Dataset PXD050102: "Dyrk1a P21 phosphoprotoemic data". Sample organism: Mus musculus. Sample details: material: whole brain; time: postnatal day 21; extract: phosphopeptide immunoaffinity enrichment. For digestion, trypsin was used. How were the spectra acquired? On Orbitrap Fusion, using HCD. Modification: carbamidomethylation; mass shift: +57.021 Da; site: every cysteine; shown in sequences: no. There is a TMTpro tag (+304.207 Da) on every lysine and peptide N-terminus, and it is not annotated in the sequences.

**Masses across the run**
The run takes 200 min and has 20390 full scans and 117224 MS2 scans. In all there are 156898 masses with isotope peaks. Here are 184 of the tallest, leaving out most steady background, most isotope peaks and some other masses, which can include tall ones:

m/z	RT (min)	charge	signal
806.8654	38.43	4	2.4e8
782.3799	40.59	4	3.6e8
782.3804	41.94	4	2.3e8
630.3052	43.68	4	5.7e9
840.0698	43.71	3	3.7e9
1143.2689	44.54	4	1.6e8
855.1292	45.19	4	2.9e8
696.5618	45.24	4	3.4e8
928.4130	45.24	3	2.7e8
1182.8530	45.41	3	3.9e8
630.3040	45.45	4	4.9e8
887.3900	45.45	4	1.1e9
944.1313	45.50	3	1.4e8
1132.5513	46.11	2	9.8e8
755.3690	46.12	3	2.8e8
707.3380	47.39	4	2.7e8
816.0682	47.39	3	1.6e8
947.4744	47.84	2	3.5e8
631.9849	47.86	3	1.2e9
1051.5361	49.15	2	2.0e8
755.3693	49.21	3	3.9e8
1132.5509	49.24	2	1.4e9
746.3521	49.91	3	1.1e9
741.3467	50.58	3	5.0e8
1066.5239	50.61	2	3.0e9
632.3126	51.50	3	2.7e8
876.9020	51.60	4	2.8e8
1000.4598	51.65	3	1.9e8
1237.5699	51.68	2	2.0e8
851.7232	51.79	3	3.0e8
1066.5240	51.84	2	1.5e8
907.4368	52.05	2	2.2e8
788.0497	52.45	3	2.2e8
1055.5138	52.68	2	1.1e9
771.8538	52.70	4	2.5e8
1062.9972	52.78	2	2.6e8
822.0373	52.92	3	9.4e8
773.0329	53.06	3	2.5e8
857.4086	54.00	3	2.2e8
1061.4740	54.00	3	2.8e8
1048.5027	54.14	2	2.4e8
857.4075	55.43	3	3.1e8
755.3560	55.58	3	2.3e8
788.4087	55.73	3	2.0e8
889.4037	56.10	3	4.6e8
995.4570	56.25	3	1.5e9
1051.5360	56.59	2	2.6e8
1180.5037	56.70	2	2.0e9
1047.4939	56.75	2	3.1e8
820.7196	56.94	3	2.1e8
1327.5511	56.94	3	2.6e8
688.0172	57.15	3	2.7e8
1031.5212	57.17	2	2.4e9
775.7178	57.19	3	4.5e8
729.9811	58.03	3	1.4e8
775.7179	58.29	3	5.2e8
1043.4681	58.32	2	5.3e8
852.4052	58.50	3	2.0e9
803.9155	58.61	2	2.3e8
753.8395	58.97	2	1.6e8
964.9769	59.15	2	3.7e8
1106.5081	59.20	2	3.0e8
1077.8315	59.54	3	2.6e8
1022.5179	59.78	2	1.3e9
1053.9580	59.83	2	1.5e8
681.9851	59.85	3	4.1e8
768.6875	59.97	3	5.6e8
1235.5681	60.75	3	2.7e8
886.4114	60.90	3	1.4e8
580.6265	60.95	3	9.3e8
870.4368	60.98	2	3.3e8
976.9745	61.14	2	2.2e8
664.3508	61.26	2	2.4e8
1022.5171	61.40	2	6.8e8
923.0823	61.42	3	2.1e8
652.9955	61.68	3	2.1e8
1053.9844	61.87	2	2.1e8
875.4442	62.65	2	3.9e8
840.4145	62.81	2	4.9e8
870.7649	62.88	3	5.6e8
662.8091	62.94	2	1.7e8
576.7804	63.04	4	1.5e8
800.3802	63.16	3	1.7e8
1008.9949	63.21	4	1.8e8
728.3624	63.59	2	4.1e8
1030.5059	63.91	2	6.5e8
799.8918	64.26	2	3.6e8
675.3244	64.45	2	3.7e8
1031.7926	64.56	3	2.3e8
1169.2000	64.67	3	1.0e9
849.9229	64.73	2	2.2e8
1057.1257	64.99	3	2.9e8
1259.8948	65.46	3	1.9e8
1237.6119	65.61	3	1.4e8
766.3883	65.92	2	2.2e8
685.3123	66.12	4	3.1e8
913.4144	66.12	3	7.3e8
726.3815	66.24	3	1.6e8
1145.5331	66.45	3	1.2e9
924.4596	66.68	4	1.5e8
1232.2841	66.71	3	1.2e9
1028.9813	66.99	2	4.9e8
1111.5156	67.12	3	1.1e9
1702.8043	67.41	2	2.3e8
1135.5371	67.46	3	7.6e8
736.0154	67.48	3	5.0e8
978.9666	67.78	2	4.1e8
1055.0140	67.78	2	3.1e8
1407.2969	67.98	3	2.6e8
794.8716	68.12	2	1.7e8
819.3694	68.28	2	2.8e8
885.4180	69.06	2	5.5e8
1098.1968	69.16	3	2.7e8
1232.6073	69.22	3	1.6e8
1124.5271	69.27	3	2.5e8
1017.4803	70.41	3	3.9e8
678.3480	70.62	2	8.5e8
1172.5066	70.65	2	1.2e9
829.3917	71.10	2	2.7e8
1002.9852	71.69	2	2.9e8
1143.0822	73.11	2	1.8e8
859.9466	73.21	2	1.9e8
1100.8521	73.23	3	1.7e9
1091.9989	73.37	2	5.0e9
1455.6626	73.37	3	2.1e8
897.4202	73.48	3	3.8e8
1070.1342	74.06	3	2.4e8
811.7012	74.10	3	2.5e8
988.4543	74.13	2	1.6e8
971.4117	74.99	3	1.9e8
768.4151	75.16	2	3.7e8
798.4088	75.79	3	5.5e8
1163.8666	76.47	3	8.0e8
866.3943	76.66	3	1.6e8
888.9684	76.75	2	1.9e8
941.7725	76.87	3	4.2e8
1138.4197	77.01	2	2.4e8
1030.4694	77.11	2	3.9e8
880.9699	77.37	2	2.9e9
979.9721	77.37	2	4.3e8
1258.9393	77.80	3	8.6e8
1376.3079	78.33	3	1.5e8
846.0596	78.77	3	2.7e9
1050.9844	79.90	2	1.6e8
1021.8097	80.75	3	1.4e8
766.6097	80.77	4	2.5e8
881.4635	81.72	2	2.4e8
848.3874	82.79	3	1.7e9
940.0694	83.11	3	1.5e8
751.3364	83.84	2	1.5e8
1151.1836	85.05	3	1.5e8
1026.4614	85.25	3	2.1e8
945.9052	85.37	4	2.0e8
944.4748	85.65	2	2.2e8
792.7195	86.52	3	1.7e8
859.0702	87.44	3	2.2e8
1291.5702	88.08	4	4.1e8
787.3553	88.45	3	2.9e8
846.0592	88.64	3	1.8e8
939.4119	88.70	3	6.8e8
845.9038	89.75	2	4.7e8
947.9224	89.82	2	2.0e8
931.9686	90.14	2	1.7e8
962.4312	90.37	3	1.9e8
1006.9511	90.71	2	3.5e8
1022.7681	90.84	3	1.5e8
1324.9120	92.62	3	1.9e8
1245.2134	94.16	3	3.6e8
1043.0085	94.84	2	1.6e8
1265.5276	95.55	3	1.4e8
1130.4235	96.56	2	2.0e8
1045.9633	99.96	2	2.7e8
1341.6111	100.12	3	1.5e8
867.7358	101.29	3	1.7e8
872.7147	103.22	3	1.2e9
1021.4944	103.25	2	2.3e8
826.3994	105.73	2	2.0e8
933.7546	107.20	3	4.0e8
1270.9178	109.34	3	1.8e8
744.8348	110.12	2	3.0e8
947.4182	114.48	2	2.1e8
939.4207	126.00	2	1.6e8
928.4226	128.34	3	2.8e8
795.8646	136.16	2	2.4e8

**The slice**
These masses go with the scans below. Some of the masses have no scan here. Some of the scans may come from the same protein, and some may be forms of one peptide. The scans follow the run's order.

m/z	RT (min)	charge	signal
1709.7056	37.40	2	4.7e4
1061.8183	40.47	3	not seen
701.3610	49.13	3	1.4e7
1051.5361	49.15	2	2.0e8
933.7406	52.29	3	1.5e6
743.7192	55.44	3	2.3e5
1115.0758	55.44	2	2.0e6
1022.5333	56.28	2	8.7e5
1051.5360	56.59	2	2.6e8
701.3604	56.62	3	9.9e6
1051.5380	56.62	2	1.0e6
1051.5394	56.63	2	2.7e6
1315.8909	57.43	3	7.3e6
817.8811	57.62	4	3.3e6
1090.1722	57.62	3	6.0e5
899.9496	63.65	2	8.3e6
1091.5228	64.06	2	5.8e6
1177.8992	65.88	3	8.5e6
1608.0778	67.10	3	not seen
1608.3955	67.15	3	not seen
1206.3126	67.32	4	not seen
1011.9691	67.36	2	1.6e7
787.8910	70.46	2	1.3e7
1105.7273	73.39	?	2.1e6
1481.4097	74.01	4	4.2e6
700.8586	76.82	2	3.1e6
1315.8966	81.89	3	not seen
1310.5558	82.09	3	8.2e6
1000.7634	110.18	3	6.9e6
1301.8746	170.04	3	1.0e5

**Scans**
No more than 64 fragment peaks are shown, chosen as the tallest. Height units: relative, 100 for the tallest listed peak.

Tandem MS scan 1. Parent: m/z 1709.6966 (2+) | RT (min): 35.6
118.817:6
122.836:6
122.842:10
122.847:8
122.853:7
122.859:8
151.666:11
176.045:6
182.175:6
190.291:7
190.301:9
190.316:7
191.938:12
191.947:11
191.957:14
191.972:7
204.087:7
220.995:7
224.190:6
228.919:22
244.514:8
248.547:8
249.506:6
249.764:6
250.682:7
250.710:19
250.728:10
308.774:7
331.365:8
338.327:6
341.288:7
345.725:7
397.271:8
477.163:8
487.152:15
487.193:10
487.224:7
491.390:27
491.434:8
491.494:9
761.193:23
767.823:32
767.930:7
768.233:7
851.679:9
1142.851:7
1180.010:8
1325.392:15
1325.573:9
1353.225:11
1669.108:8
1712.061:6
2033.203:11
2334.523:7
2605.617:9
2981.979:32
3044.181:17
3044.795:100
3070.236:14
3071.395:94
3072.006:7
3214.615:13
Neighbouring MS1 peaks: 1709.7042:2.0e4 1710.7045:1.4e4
Fragment annotation: none made
Peptide matches: no confident match

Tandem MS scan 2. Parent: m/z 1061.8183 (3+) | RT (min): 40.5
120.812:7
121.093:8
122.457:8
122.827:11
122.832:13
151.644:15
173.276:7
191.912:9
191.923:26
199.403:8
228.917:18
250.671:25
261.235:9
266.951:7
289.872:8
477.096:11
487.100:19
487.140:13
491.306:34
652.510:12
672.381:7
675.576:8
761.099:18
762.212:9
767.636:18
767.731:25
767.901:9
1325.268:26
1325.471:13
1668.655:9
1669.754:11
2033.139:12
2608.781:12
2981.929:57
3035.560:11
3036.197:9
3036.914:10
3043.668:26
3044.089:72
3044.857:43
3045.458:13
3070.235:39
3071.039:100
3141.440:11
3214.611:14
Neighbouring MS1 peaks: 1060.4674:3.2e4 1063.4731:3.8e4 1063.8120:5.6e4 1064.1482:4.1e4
Fragment annotation: none made
Peptide matches: not identified

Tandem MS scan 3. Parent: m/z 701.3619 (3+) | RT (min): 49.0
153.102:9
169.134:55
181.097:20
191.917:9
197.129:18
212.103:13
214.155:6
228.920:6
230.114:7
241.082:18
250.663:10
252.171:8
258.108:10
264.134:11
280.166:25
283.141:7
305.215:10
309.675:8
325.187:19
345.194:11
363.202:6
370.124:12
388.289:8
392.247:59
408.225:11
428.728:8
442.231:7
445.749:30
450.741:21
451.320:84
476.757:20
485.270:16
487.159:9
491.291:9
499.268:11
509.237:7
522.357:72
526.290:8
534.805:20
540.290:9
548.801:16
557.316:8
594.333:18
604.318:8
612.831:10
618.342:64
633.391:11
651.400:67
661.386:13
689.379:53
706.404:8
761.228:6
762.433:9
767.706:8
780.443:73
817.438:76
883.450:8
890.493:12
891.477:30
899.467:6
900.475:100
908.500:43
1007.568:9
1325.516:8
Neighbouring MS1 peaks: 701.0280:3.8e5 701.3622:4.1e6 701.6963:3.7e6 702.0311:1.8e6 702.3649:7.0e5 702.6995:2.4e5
Fragment annotation: 451.320 y1 +K, 522.357 y2 +A, 651.400 y3 +E, 780.443 y4 +E, 908.500 y5 +Q, 1007.568 y6 +V, 392.247 b1 +S, 618.342 b3 +PE, 689.379 b4 +A, 817.438 b5 +Q, 633.391 y3-H2O, 762.433 y4-H2O, 890.493 y5-H2O, 891.477 y5-NH3, 445.749 y5-H2O++, 594.333 y8-H3PO4++, 900.475 b6-H3PO4, 661.386 a4, 169.134 int(PV-CO), 197.129 int(PV), 230.114 int(QE-CO), 258.108 int(QE), 325.187 int(PVQ), 305.215 tag ion
Peptide matches: {"SPEAQT[Phospho]PVQEEAK": 0.99}

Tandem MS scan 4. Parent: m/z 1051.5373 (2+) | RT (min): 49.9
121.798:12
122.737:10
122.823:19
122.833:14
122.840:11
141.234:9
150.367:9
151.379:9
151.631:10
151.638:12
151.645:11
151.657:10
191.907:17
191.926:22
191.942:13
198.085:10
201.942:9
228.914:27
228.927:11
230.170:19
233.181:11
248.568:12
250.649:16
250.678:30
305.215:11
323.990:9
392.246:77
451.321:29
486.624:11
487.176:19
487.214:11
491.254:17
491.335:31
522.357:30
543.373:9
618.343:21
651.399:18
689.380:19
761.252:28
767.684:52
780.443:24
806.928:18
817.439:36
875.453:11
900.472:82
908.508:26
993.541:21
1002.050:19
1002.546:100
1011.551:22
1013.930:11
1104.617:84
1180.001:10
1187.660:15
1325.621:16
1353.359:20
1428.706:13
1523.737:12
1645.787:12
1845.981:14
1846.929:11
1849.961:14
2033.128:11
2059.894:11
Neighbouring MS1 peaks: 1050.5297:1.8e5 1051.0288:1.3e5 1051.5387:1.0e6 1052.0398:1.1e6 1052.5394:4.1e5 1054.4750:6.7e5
The same neutral mass as scan 3, in a different charge state. Shared peaks include that scan's b3, b4, b5, y1, y2, y3, y4 and y5.
Fragment annotation: 451.321 y1 +K, 522.357 y2 +A, 651.399 y3 +E, 780.443 y4 +E, 908.508 y5 +Q, 1104.617 y7 +PV, 392.246 b1 +S, 618.343 b3 +PE, 689.380 b4 +A, 817.439 b5 +Q, 1187.660 y8-H3PO4, 806.928 y12-H3PO4++, 900.472 b6-H3PO4, 1002.546 prec-H3PO4++, 305.215 tag ion
Peptide matches: {"SPEAQT[Phospho]PVQEEAK": 0.99}

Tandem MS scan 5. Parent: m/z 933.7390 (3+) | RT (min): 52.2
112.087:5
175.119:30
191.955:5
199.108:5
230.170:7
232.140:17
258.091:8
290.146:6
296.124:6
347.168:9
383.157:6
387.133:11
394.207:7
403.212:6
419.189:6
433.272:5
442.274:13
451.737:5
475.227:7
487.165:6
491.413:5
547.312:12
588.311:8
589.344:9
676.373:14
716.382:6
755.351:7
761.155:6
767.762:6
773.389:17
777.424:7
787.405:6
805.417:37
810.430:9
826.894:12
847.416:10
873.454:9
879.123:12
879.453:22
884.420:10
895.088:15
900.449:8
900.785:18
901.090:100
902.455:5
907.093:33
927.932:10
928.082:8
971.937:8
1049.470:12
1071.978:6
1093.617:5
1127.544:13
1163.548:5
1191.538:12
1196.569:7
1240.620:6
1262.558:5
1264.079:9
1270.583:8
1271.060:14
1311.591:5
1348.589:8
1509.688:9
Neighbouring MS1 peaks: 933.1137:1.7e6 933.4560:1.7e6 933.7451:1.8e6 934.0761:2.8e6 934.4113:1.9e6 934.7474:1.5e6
Fragment annotation: 175.119 y1 +R, 290.146 y2 +D, 419.189 y3 +E, 847.416 y7, 1049.470 y9 +SD, 1348.589 y12 +PSD, 971.937 y17++, 1071.978 y19++ +AE, 433.272 b1 +Q, 826.894 b13-H3PO4++, 927.932 b15-H3PO4++, 1264.079 b21-H3PO4++, 901.090 prec-H3PO4+++, 112.087 R-NH3 immonium
Peptide matches: {"QGS[Phospho]AESYTSRPSDSDVSLEEDR": 0.85}
Apparently also in the isolation window: HFSEPCEPT[Phospho]DSPEQGQLQDGR [z=3] - 232.140 y2, 347.168 y3, 475.227 y4, 588.311 y5, 589.344 b2, 676.373 b3, 773.389 y7, 805.417 b4, 1127.544 y10, 1191.538 b7

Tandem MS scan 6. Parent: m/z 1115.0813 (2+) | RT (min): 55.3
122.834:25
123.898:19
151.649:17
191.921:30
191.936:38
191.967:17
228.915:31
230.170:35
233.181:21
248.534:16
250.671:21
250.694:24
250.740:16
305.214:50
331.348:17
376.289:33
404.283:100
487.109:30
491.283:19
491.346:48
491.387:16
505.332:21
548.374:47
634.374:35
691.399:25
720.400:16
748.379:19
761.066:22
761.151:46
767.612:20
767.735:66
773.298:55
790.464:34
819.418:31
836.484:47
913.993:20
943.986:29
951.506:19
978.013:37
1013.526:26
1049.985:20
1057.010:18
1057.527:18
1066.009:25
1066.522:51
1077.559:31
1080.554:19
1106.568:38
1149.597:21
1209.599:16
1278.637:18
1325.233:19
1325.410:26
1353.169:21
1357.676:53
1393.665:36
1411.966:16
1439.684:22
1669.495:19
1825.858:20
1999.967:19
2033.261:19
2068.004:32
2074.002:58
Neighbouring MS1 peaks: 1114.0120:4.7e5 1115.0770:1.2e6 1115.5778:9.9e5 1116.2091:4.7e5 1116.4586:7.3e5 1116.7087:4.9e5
Fragment annotation: 836.484 y5, 951.506 y6 +D, 1080.554 y7 +E, 1209.599 y8 +E, 1439.684 y10 +TE, 1825.858 y14, 404.283 b1 +V, 505.332 b2 +T, 634.374 b3 +E, 691.399 b4 +G, 790.464 b5 +V, 1149.597 b8 +TEE, 1278.637 b9 +E, 1393.665 b10 +D, 978.013 b12++ +KE, 1013.526 b13++ +A, 1077.559 b14++ +Q, 376.289 a1, 1106.568 prec-NH3++, 305.214 tag ion
Peptide matches: {"VTEGVTEEEDKEAQG": 0.99}

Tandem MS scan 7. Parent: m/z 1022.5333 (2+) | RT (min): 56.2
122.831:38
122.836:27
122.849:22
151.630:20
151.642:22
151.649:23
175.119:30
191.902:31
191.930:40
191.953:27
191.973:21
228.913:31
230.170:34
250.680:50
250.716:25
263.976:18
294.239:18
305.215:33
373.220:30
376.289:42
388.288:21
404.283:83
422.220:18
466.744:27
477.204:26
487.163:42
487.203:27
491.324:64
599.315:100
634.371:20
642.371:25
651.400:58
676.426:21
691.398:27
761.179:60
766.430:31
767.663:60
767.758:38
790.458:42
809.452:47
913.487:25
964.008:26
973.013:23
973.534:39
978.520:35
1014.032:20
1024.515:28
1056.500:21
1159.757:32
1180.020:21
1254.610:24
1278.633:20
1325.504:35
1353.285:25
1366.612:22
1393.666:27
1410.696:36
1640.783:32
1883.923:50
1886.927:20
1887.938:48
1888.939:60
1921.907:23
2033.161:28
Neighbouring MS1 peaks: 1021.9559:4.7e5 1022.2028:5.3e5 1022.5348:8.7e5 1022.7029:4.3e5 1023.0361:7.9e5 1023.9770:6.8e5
Relative to scan 6, the neutral mass is about 185.10 Da lighter. The peaks in common include scan 6's b1, b3, b4, b5, b9 and b10. Moved by the same mass: that scan's y5 to 651.400 (y3 here), y8 to 1024.515 (y6 here), y10 to 1254.610 (y8 here), y14 to 1640.783 (y12 here).
Fragment annotation: 651.400 y3 +KEA, 766.430 y4 +D, 1024.515 y6 +EE, 1254.610 y8 +TE, 1410.696 y10 +GV, 1640.783 y12 +TE, 404.283 b1 +V, 634.371 b3 +TE, 691.398 b4 +G, 790.458 b5 +V, 1278.633 b9, 1393.666 b10 +D, 913.487 b11++ +K, 376.289 a1, 1014.032 prec-NH3++, 305.215 tag ion
Peptide matches: {"VTEGVTEEEDKEA": 0.99}

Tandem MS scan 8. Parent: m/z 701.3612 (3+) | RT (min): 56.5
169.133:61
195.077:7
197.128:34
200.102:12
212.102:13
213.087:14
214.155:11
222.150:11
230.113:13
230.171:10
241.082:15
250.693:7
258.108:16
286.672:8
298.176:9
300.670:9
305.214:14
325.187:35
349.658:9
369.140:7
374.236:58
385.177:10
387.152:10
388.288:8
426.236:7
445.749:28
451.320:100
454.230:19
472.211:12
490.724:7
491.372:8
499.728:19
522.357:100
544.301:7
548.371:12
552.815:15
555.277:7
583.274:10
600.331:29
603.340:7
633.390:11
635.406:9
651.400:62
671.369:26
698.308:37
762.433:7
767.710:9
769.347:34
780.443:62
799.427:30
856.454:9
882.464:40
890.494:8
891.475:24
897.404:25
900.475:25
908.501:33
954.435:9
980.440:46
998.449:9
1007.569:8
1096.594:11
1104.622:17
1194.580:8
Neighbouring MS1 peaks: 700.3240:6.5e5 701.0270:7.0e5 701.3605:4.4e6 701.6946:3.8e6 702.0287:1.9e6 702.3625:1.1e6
The same neutral mass as scan 4, at another charge, but 7 min later. A modification may sit on another residue here, which would move the fragments between the two sites. The peaks in common include scan 4's y1, y2, y3, y4, y5 and y7.
Fragment annotation: 451.320 y1 +K, 522.357 y2 +A, 651.400 y3 +E, 780.443 y4 +E, 908.501 y5 +Q, 1007.569 y6 +V, 1104.622 y7 +P, 552.815 y7++, 603.340 y8++ +T, 472.211 b1 +S[Phospho], 698.308 b3 +PE, 769.347 b4 +A, 897.404 b5 +Q, 998.449 b6 +T, 1194.580 b8 +PV, 633.390 y3-H2O, 762.433 y4-H2O, 890.494 y5-H2O, 891.475 y5-NH3, 445.749 y5-H2O++, 544.301 y7-NH3++, 600.331 b3-H3PO4, 671.369 b4-H3PO4, 799.427 b5-H3PO4, 900.475 b6-H3PO4, 980.440 b6-H2O, 1096.594 b8-H3PO4, 169.133 int(PV-CO), 197.128 int(PV), 200.102 int(AQ), 212.102 int(QT-H2O), 230.113 int(QT), 258.108 int(QE), 298.176 int(TPV), 325.187 int(PVQ), 369.140 int(QEE-H2O), 387.152 int(QEE), 426.236 int(QTPV), 454.230 int(PVQE), 583.274 int(PVQEE), 305.214 tag ion
Peptide matches: {"S[Phospho]PEAQTPVQEEAK": 0.99}

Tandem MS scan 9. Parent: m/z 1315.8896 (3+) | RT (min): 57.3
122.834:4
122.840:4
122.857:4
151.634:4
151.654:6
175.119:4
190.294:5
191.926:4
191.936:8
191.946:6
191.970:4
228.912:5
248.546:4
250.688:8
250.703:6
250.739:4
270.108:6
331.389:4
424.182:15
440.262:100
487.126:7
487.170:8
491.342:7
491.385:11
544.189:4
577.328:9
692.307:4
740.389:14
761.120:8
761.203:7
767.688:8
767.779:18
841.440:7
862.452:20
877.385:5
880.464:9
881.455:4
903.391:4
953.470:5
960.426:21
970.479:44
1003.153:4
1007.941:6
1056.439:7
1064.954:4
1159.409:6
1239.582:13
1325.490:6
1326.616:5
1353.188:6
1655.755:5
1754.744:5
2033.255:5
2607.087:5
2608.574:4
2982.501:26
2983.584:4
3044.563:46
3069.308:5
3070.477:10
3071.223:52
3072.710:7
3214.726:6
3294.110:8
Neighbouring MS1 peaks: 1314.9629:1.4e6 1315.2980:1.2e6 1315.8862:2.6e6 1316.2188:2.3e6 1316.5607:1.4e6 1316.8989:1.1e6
Fragment annotation: 175.119 y1 +R, 440.262 y4 +PPA, 960.426 y10, 692.307 y15++, 877.385 y19++, 577.328 b3 +NSA, 740.389 b4 +Y, 841.440 b5 +T, 970.479 b6 +E, 1239.582 b9 +PGD, 1326.616 b10 +S, 862.452 y10-H3PO4, 270.108 int(PGD), 424.182 int(PGPGD)
Peptide matches: {"NSAYTEPGDSCVDM[Oxidation]ETDPSEGPGPGDPAGGGT[Phospho]PPAR": 0.90}

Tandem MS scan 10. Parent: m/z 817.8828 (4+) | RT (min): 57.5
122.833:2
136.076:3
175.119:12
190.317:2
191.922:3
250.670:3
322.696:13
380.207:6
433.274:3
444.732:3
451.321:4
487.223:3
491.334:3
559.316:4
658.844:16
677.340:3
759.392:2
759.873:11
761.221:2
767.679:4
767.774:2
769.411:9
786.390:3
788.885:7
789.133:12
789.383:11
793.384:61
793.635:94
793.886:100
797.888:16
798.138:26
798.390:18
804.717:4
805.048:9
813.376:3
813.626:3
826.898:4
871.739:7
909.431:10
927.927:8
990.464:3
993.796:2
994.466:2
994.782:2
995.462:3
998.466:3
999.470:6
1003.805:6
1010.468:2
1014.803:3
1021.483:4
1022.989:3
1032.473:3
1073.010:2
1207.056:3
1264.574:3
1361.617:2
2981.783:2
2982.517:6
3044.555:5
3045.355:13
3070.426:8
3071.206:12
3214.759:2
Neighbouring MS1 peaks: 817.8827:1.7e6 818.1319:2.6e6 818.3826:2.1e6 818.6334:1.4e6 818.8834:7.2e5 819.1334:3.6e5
Fragment annotation: 175.119 y1 +R, 322.696 y5++, 380.207 y6++ +D, 444.732 y7++ +E, 658.844 y11++, 759.873 y13++ +SD, 909.431 y16++ +PSD, 804.717 y21+++, 433.274 b1 +Q, 1073.010 y19-NH3++, 559.316 b3-H3PO4, 759.392 b5-H3PO4, 677.340 b10-H3PO4++, 826.898 b13-H3PO4++, 927.927 b15-H3PO4++, 793.384 prec-H3PO4++++, 813.376 prec-H2O++++, 813.626 prec-NH3++++, 136.076 Y immonium, 793.635 prec-H3PO4++++ iso1, 793.886 prec-H3PO4++++ iso2, 805.048 y21+++ iso1
Peptide matches: {"QGS[Phospho]AESYTSRPSDSDVSLEEDREALR": 0.55, "QGSAESYTS[Phospho]RPSDSDVSLEEDREALR": 0.15, "QGSAESYT[Phospho]SRPSDSDVSLEEDREALR": 0.10, "QGSAES[Phospho]YTSRPSDSDVSLEEDREALR": 0.10}
Same sequence; the site is what is uncertain.

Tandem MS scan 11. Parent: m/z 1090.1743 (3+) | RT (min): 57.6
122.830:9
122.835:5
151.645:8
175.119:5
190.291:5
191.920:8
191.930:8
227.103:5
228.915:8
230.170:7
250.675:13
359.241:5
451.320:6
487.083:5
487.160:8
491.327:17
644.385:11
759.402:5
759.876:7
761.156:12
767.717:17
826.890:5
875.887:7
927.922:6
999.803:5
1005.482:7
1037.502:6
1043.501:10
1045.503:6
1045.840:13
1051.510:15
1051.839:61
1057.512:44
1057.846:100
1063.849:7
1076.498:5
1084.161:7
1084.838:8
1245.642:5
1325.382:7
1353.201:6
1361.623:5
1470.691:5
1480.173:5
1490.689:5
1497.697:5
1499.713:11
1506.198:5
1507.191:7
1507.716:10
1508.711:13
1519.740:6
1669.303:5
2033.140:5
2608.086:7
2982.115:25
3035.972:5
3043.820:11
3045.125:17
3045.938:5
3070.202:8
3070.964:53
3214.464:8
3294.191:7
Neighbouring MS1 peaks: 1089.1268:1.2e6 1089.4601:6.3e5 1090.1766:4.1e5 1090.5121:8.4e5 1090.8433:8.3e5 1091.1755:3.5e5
Fragment annotation: 175.119 y1 +R, 359.241 y3 +AL, 644.385 y5 +RE, 759.876 y13++, 875.887 b13++, 826.890 b13-H3PO4++, 927.922 b15-H3PO4++, 2608.086 b21-NH3, 1057.512 prec-H3PO4+++, 1084.161 prec-H2O+++, 1057.846 prec-H3PO4+++ iso1
Peptide matches: {"QGS[Phospho]AESYTSRPSDSDVSLEEDREALR": 0.30, "QGSAES[Phospho]YTSRPSDSDVSLEEDREALR": 0.15}
Same sequence; the site is what is uncertain.

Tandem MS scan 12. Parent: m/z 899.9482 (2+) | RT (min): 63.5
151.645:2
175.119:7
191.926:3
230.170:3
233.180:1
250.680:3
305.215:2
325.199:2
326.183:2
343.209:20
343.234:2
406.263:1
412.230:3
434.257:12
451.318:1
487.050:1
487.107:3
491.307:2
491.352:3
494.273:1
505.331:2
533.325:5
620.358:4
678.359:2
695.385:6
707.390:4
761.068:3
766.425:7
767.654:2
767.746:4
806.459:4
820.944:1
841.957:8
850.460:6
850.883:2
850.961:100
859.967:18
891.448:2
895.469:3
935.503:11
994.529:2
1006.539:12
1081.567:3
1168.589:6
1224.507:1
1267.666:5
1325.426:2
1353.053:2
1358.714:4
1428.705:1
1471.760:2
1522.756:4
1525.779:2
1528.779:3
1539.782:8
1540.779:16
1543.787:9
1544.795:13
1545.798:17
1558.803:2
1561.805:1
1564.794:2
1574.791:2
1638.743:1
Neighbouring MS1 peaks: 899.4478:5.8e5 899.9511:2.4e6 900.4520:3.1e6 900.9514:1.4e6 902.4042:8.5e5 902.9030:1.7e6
Fragment annotation: 175.119 y1 +R, 343.209 y3 +PA, 434.257 b1 +E, 533.325 b2 +V, 620.358 b3 +S, 707.390 b4 +S, 806.459 b5 +V, 935.503 b6 +E, 1006.539 b7 +A, 325.199 y3-H2O, 326.183 y3-NH3, 412.230 y4-H3PO4, 695.385 y7-H3PO4, 766.425 y8-H3PO4, 895.469 y9-H3PO4, 994.529 y10-H3PO4, 1081.567 y11-H3PO4, 1168.589 y12-H3PO4, 1267.666 y13-H3PO4, 1358.714 b11-H3PO4, 406.263 a1, 505.331 a2, 850.961 prec-H3PO4++, 305.215 tag ion
Peptide matches: {"EVSSVEAPSVS[Phospho]PAR": 0.95}

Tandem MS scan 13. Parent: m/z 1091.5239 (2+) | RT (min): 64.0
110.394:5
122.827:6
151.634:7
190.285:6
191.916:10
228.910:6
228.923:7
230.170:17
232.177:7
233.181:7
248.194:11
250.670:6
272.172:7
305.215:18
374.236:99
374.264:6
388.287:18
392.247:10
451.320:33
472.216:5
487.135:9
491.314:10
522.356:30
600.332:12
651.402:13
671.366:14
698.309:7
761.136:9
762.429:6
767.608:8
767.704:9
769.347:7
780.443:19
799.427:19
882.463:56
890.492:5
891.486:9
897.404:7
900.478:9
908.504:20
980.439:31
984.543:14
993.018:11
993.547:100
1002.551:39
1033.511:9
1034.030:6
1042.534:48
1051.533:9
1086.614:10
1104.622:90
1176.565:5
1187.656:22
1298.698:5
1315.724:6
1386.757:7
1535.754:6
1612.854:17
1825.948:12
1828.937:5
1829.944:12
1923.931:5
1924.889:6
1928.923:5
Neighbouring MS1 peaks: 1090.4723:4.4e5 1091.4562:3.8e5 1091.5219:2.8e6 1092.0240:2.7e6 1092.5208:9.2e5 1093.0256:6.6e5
Relative to scan 3, this peptide measures about 79.97 Da heavier. Recurring here: scan 3's y1, y2, y3, y4 and y5. Shifted by that mass: scan 3's b1 to 472.216, b3 to 698.309, b4 to 769.347, b5 to 897.404.
Fragment annotation: 451.320 y1 +K, 522.356 y2 +A, 651.402 y3 +E, 780.443 y4 +E, 908.504 y5 +Q, 1104.622 y7 +PV, 472.216 b1 +S[Phospho], 698.309 b3 +PE, 769.347 b4 +A, 897.404 b5 +Q, 762.429 y4-H2O, 890.492 y5-H2O, 1086.614 y7-H2O, 1187.656 y8-H3PO4, 1315.724 y9-H3PO4, 1386.757 y10-H3PO4, 1612.854 y12-H3PO4, 600.332 b3-H3PO4, 671.366 b4-H3PO4, 799.427 b5-H3PO4, 980.439 b6-H3PO4, 1176.565 b8-H3PO4, 1042.534 prec-H3PO4++, 305.215 tag ion
Peptide matches: {"S[Phospho]PEAQT[Phospho]PVQEEAK": 0.99}

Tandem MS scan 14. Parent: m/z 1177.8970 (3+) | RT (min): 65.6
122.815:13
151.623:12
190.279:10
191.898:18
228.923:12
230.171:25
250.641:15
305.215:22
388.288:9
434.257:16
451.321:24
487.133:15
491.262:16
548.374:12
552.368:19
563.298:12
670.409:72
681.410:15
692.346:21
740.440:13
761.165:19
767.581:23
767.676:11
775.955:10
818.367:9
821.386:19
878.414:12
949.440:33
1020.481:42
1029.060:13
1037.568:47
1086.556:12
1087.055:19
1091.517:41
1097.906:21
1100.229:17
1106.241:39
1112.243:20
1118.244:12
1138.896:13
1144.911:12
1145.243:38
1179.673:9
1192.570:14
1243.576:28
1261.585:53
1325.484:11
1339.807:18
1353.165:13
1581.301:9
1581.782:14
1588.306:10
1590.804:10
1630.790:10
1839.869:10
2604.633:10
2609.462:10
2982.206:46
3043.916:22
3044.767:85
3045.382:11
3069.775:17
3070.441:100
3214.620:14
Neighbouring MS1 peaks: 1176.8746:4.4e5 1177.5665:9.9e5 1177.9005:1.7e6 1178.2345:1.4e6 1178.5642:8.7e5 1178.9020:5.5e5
Fragment annotation: 451.321 y1 +K, 552.368 y2 +T, 681.410 y3 +E, 1339.807 y6 +PEK, 670.409 y6++, 1086.556 y14++, 434.257 b1 +E, 563.298 b2 +E, 692.346 b3 +E, 821.386 b4 +E, 878.414 b5 +G, 949.440 b6 +A, 1020.481 b7 +A, 1091.517 b8 +A, 1192.570 b9 +T, 740.440 y8-H3PO4++, 775.955 y9-H3PO4++, 1037.568 y14-H3PO4++, 1261.585 b10-H3PO4, 1144.911 prec-H3PO4+++, 305.215 tag ion, 1087.055 y14++ iso1, 1145.243 prec-H3PO4+++ iso1
Peptide matches: {"EEEEGAAATS[Phospho]PPAEEAAS[Phospho]PEKETK picked at isotope +1": 0.99}

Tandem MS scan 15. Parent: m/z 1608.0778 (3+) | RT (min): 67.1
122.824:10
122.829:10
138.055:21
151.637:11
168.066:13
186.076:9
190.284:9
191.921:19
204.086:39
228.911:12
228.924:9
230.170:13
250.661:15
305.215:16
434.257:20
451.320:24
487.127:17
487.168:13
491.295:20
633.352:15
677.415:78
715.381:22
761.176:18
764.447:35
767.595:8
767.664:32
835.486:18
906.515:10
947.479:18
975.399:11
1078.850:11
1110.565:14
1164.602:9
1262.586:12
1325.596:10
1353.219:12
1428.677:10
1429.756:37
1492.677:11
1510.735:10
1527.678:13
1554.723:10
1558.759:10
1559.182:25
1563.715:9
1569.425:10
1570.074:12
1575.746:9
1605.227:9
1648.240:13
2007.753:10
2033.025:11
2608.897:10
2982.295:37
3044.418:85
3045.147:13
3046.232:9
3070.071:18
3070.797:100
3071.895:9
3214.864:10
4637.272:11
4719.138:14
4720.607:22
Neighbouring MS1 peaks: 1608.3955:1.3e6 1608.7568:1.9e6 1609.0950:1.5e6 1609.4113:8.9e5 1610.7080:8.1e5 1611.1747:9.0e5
Fragment annotation: 451.320 y1 +K, 677.415 y3 +PE, 764.447 y4 +S, 835.486 y5 +A, 906.515 y6 +A, 1164.602 y8 +EE, 1429.756 y11 +PPA, 715.381 y11++, 434.257 b1 +E, 633.352 b3 +AQ, 947.479 b6 +GQE, 1262.586 b9 +GEE, 1527.678 b23++, 1554.723 b24-NH3++, 1605.227 b25-NH3++, 1648.240 b26-H3PO4++, 305.215 tag ion
Peptide matches: {"EAQGQEGEEAEEGEEKEEEEGAAATS[Phospho]PPAEEAASPEK": 0.85}

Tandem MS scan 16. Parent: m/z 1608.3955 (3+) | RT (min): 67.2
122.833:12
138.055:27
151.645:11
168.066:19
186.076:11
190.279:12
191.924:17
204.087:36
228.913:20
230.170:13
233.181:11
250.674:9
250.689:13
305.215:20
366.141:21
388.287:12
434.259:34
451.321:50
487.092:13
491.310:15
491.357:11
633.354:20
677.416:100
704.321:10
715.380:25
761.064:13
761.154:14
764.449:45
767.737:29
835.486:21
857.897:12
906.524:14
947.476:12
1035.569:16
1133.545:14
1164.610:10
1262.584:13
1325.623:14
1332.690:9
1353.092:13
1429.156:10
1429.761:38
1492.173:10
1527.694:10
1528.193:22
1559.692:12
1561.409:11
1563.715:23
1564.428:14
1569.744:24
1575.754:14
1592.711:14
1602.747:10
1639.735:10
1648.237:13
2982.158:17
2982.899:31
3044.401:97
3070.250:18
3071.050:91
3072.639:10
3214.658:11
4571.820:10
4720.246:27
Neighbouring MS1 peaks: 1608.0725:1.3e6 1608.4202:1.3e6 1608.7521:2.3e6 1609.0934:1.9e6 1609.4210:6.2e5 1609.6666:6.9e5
Fragment annotation: 451.321 y1 +K, 677.416 y3 +PE, 764.449 y4 +S, 835.486 y5 +A, 906.524 y6 +A, 1035.569 y7 +E, 1164.610 y8 +E, 1332.690 y10 +PA, 1429.761 y11 +P, 715.380 y11++, 434.259 b1 +E, 633.354 b3 +AQ, 947.476 b6 +GQE, 1133.545 b8 +GE, 1262.584 b9 +E, 1492.173 b22++, 1527.694 b23++ +A, 1648.237 b26-H3PO4++, 305.215 tag ion, 1528.193 b23++ iso1
Peptide matches: {"EAQGQEGEEAEEGEEKEEEEGAAATS[Phospho]PPAEEAASPEK picked at isotope +1": 0.85}

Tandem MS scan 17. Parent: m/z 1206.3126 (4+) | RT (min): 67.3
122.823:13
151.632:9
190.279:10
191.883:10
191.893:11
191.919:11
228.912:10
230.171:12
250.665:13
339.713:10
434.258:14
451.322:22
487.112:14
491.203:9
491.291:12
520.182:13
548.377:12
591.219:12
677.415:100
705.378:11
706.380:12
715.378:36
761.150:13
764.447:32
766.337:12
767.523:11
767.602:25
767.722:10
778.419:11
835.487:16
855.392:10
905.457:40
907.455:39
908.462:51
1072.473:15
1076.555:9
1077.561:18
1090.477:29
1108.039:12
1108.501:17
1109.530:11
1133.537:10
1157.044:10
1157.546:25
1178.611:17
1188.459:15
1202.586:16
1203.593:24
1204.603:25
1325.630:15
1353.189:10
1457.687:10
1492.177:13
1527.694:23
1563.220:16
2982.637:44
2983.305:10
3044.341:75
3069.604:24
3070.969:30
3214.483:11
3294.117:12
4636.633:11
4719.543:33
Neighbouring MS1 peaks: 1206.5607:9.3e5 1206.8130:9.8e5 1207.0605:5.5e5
Same neutral mass as scan 15, in a different charge state and at about the same time. Recurring here: that scan's b1, b23++, y1, y3, y4, y5 and y11++.
Fragment annotation: 451.322 y1 +K, 677.415 y3 +PE, 764.447 y4 +S, 835.487 y5 +A, 715.378 y11++, 434.258 b1 +E, 1133.537 b8, 1492.177 b22++, 1527.694 b23++ +A, 1563.220 b24++ +A, 706.380 y11-H2O++, 3214.483 y25-NH3
Peptide matches: {"EAQGQEGEEAEEGEEKEEEEGAAATS[Phospho]PPAEEAASPEK": 0.80, "EAQGQEGEEAEEGEEKEEEEGAAAT[Phospho]SPPAEEAASPEK": 0.05}
Same sequence; the site is what is uncertain.

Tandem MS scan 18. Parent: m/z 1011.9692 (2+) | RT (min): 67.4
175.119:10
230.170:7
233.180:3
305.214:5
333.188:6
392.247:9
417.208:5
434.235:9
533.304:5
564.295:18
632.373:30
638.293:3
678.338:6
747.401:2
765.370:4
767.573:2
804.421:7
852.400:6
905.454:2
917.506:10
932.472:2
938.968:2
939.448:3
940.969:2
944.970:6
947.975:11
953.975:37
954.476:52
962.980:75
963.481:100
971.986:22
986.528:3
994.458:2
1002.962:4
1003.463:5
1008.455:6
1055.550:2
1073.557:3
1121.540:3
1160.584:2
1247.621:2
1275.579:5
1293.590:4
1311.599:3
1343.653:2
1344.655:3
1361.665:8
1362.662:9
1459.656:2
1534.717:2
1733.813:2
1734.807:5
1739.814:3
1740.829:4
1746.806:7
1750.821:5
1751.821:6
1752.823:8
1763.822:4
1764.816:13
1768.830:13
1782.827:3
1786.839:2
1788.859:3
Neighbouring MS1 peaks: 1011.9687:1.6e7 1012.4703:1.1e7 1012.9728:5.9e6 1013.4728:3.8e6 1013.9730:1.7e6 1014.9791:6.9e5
Fragment annotation: 175.119 y1 +R, 333.188 y3 +GT, 434.235 y4 +T, 533.304 y5 +V, 632.373 y6 +V, 747.401 y7 +D, 804.421 y8 +G, 917.506 y9 +L, 392.247 b1 +S, 564.295 b3 +GD, 678.338 b4 +N, 765.370 b5 +S, 852.400 b6 +S, 417.208 y4-NH3, 986.528 y10-H3PO4, 1073.557 y11-H3PO4, 1160.584 y12-H3PO4, 1247.621 y13-H3PO4, 1361.665 y14-H3PO4, 1008.455 b8-H3PO4, 1121.540 b9-H3PO4, 1293.590 b11-H3PO4, 962.980 prec-H3PO4++, 1002.962 prec-H2O++, 1003.463 prec-NH3++, 305.214 tag ion, 963.481 prec-H3PO4++ iso1, 1362.662 y14-H3PO4 iso1
Peptide matches: {"SGDNSSSS[Phospho]LGDVVTGTR": 0.95}

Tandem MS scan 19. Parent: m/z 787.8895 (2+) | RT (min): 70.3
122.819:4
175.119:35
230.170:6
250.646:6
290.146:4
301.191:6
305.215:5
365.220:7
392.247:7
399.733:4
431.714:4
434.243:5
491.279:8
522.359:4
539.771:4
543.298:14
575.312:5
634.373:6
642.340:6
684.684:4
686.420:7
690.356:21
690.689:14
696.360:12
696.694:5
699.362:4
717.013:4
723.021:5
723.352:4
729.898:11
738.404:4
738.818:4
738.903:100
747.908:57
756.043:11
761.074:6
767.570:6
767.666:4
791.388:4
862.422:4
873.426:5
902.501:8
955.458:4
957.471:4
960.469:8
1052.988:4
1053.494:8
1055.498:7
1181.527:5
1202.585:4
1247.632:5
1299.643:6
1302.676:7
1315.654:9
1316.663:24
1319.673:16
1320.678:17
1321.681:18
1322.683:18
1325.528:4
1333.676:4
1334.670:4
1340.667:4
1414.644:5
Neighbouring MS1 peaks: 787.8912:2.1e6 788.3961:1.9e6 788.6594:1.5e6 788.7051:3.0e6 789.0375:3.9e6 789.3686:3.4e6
Fragment annotation: 175.119 y1 +R, 290.146 y2 +D, 686.420 y6, 902.501 y8 +SE, 392.247 b1 +S, 575.312 b3-H3PO4, 791.388 b5-H3PO4, 862.422 b6-H3PO4, 1302.676 b10-H3PO4, 738.903 prec-H3PO4++, 305.215 tag ion
Peptide matches: {"SNS[Phospho]SEALLVDR": 0.95}

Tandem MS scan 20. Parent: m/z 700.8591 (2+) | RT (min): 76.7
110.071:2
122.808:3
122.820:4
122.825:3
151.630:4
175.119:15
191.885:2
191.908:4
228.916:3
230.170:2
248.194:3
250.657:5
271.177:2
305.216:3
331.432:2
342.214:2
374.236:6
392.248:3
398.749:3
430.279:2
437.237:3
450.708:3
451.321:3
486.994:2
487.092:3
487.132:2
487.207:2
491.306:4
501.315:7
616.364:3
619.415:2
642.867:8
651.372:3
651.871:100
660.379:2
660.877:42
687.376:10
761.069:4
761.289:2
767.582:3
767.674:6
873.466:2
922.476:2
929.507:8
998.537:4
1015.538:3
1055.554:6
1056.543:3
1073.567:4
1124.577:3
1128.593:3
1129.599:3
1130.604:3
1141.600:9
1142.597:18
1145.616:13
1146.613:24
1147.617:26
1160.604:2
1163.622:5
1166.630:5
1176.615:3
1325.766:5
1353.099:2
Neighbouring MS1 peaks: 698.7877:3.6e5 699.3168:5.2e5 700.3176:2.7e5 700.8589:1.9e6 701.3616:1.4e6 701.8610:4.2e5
Fragment annotation: 175.119 y1 +R, 430.279 y4 +AAL, 501.315 y5 +A, 687.376 y7 +GE, 929.507 y9 +LE, 271.177 y2-NH3, 342.214 y3-NH3, 616.364 b3-H3PO4, 873.466 b6-H3PO4, 1015.538 b8-H3PO4, 651.871 prec-H3PO4++, 305.216 tag ion
Peptide matches: {"S[Phospho]LEGEAAALR": 0.99}

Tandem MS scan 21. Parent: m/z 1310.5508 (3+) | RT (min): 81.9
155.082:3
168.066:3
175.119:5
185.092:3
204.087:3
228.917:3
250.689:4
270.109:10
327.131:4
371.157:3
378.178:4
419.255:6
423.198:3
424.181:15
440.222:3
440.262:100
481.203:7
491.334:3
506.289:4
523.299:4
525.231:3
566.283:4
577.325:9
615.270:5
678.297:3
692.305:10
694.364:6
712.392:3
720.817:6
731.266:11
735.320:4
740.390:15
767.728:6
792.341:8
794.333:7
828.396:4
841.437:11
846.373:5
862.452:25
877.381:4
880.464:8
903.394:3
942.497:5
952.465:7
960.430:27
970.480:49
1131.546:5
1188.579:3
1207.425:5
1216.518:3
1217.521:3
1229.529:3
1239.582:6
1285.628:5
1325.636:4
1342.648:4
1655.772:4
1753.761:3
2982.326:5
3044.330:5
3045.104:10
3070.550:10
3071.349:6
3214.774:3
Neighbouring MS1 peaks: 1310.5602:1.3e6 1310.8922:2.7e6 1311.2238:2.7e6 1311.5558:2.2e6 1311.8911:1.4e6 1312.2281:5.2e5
Relative to scan 9, the neutral mass is about 16.02 Da lighter. Recurring here: scan 9's b5, b6, b9, y1, y4, y10, y15++ and y19++.
Fragment annotation: 175.119 y1 +R, 440.262 y4 +PPA, 678.297 y6 +GT[Phospho], 735.320 y7 +G, 792.341 y8 +G, 960.430 y10 +PA, 1229.529 y13 +PGD, 615.270 y13++, 692.305 y15++ +PG, 720.817 y16++ +G, 1753.761 y19 +PSE, 877.381 y19++, 419.255 b1 +N, 506.289 b2 +S, 577.325 b3 +A, 740.390 b4 +Y, 841.437 b5 +T, 970.480 b6 +E, 1239.582 b9 +PGD, 523.299 y5-H3PO4, 694.364 y8-H3PO4, 862.452 y10-H3PO4, 1131.546 y13-H3PO4, 566.283 y13-H3PO4++, 1188.579 y14-H3PO4, 1285.628 y15-H3PO4, 1342.648 y16-H3PO4, 1655.772 y19-H3PO4, 828.396 y19-H3PO4++, 952.465 b6-H2O, 712.392 a4, 155.082 int(PG), 185.092 int(PS), 270.109 int(PGD), 327.131 int(GPGD), 371.157 int(PSEG), 424.181 int(PGPGD), 525.231 int(PSEGPG)
Peptide matches: {"NSAYTEPGDSCVDMETDPSEGPGPGDPAGGGT[Phospho]PPAR": 0.99}

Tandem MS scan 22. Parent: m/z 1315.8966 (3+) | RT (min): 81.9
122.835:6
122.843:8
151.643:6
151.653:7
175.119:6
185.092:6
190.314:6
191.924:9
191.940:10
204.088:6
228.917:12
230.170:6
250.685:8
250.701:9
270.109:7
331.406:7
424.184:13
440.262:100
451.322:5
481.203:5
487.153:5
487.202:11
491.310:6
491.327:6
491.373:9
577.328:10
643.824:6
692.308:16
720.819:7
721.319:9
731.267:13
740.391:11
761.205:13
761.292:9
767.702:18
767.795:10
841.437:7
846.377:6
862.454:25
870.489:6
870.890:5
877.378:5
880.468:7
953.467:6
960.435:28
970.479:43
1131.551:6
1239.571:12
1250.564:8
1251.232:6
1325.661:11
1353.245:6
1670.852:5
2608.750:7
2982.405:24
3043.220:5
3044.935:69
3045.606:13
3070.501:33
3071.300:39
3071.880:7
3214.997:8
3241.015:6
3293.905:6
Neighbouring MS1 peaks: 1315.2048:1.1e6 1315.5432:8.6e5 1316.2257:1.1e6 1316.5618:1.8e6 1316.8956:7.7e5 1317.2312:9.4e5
The same precursor as scan 9, but 25 min later. Recurring here: scan 9's b4, b5, b6, y1, y4, y10, y15++ and y19++.
Fragment annotation: 175.119 y1 +R, 440.262 y4 +PPA, 960.435 y10, 692.308 y15++, 720.819 y16++ +G, 877.378 y19++ +PSE, 577.328 b3 +NSA, 740.391 b4 +Y, 841.437 b5 +T, 970.479 b6 +E, 862.454 y10-H3PO4, 1131.551 y13-H3PO4, 270.109 int(PGD), 424.184 int(PGPGD), 721.319 y16++ iso1
Peptide matches: {"NSAYTEPGDSCVDM[Oxidation]ETDPSEGPGPGDPAGGGT[Phospho]PPAR": 0.90}

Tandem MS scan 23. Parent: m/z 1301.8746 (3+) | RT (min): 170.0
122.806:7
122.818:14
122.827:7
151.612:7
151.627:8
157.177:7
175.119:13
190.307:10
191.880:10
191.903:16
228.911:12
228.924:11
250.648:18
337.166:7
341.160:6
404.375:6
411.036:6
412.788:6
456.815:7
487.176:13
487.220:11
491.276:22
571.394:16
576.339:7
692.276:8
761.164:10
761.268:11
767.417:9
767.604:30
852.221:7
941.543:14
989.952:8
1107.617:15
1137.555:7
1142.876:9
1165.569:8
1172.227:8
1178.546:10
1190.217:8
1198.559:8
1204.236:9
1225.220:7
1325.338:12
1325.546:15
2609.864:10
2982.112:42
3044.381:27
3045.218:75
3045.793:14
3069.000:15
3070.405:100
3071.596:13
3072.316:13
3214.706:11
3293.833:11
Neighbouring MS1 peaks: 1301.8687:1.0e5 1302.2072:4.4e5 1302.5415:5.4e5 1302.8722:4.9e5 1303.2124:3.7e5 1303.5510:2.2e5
Fragment annotation: none made
Peptide matches: no confident match

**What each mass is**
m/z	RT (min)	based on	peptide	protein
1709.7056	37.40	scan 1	no label	-
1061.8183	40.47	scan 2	no label	-
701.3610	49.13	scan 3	SPEAQT[Phospho]PVQEEAK	Nefh
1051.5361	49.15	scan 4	SPEAQT[Phospho]PVQEEAK	Nefh
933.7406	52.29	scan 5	QGS[Phospho]AESYTSRPSDSDVSLEEDR	Cacnb1
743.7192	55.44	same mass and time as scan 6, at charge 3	VTEGVTEEEDKEAQG	Nefh
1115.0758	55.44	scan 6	VTEGVTEEEDKEAQG	Nefh
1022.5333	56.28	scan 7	VTEGVTEEEDKEA	Nefh
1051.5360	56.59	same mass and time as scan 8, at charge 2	S[Phospho]PEAQTPVQEEAK	Nefh
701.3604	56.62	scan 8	S[Phospho]PEAQTPVQEEAK	Nefh
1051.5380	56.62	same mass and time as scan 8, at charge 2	S[Phospho]PEAQTPVQEEAK	Nefh
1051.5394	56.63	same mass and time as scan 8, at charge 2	S[Phospho]PEAQTPVQEEAK	Nefh
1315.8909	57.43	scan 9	NSAYTEPGDSCVDM[Oxidation]ETDPSEGPGPGDPAGGGT[Phospho]PPAR	Cacnb1
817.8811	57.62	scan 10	QGS[Phospho]AESYTSRPSDSDVSLEEDREALR (site uncertain)	Cacnb1
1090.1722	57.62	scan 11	QGS[Phospho]AESYTSRPSDSDVSLEEDREALR (only a guess)	Cacnb1, if the peptide is right
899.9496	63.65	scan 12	EVSSVEAPSVS[Phospho]PAR	Lrp12
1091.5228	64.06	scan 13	S[Phospho]PEAQT[Phospho]PVQEEAK	Nefh
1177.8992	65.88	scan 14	EEEEGAAATS[Phospho]PPAEEAAS[Phospho]PEKETK picked at isotope +1	Nefh
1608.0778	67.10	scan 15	EAQGQEGEEAEEGEEKEEEEGAAATS[Phospho]PPAEEAASPEK	Nefh
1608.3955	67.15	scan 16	EAQGQEGEEAEEGEEKEEEEGAAATS[Phospho]PPAEEAASPEK picked at isotope +1	Nefh
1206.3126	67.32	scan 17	EAQGQEGEEAEEGEEKEEEEGAAATS[Phospho]PPAEEAASPEK (site uncertain)	Nefh
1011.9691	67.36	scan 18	SGDNSSSS[Phospho]LGDVVTGTR	Cacnb1
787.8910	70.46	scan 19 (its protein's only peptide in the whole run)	SNS[Phospho]SEALLVDR	Ccdc120 (rests on one peptide)
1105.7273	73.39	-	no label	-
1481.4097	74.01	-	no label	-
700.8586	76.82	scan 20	S[Phospho]LEGEAAALR	Nefh
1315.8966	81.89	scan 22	NSAYTEPGDSCVDM[Oxidation]ETDPSEGPGPGDPAGGGT[Phospho]PPAR	Cacnb1
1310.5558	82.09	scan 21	NSAYTEPGDSCVDMETDPSEGPGPGDPAGGGT[Phospho]PPAR	Cacnb1
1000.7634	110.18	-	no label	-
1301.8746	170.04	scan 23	no label	-

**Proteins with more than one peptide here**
- Scans 3, 4, 6, 7, 8, 13, 14, 15, 16, 17 and 20: 6 peptides of Neurofilament heavy polypeptide (Nefh, P19246). These scans cover residues 122-131, 464-514 and 834-846 of its 1090 residues.
- Scans 5, 9, 10, 18, 21 and 22: 4 peptides of Voltage-dependent L-type calcium channel subunit beta-1 (Cacnb1, Q8R3Z5). These scans cover residues 57-82, 186-202 and 509-544 of its 597 residues. Scan 11 may belong here too.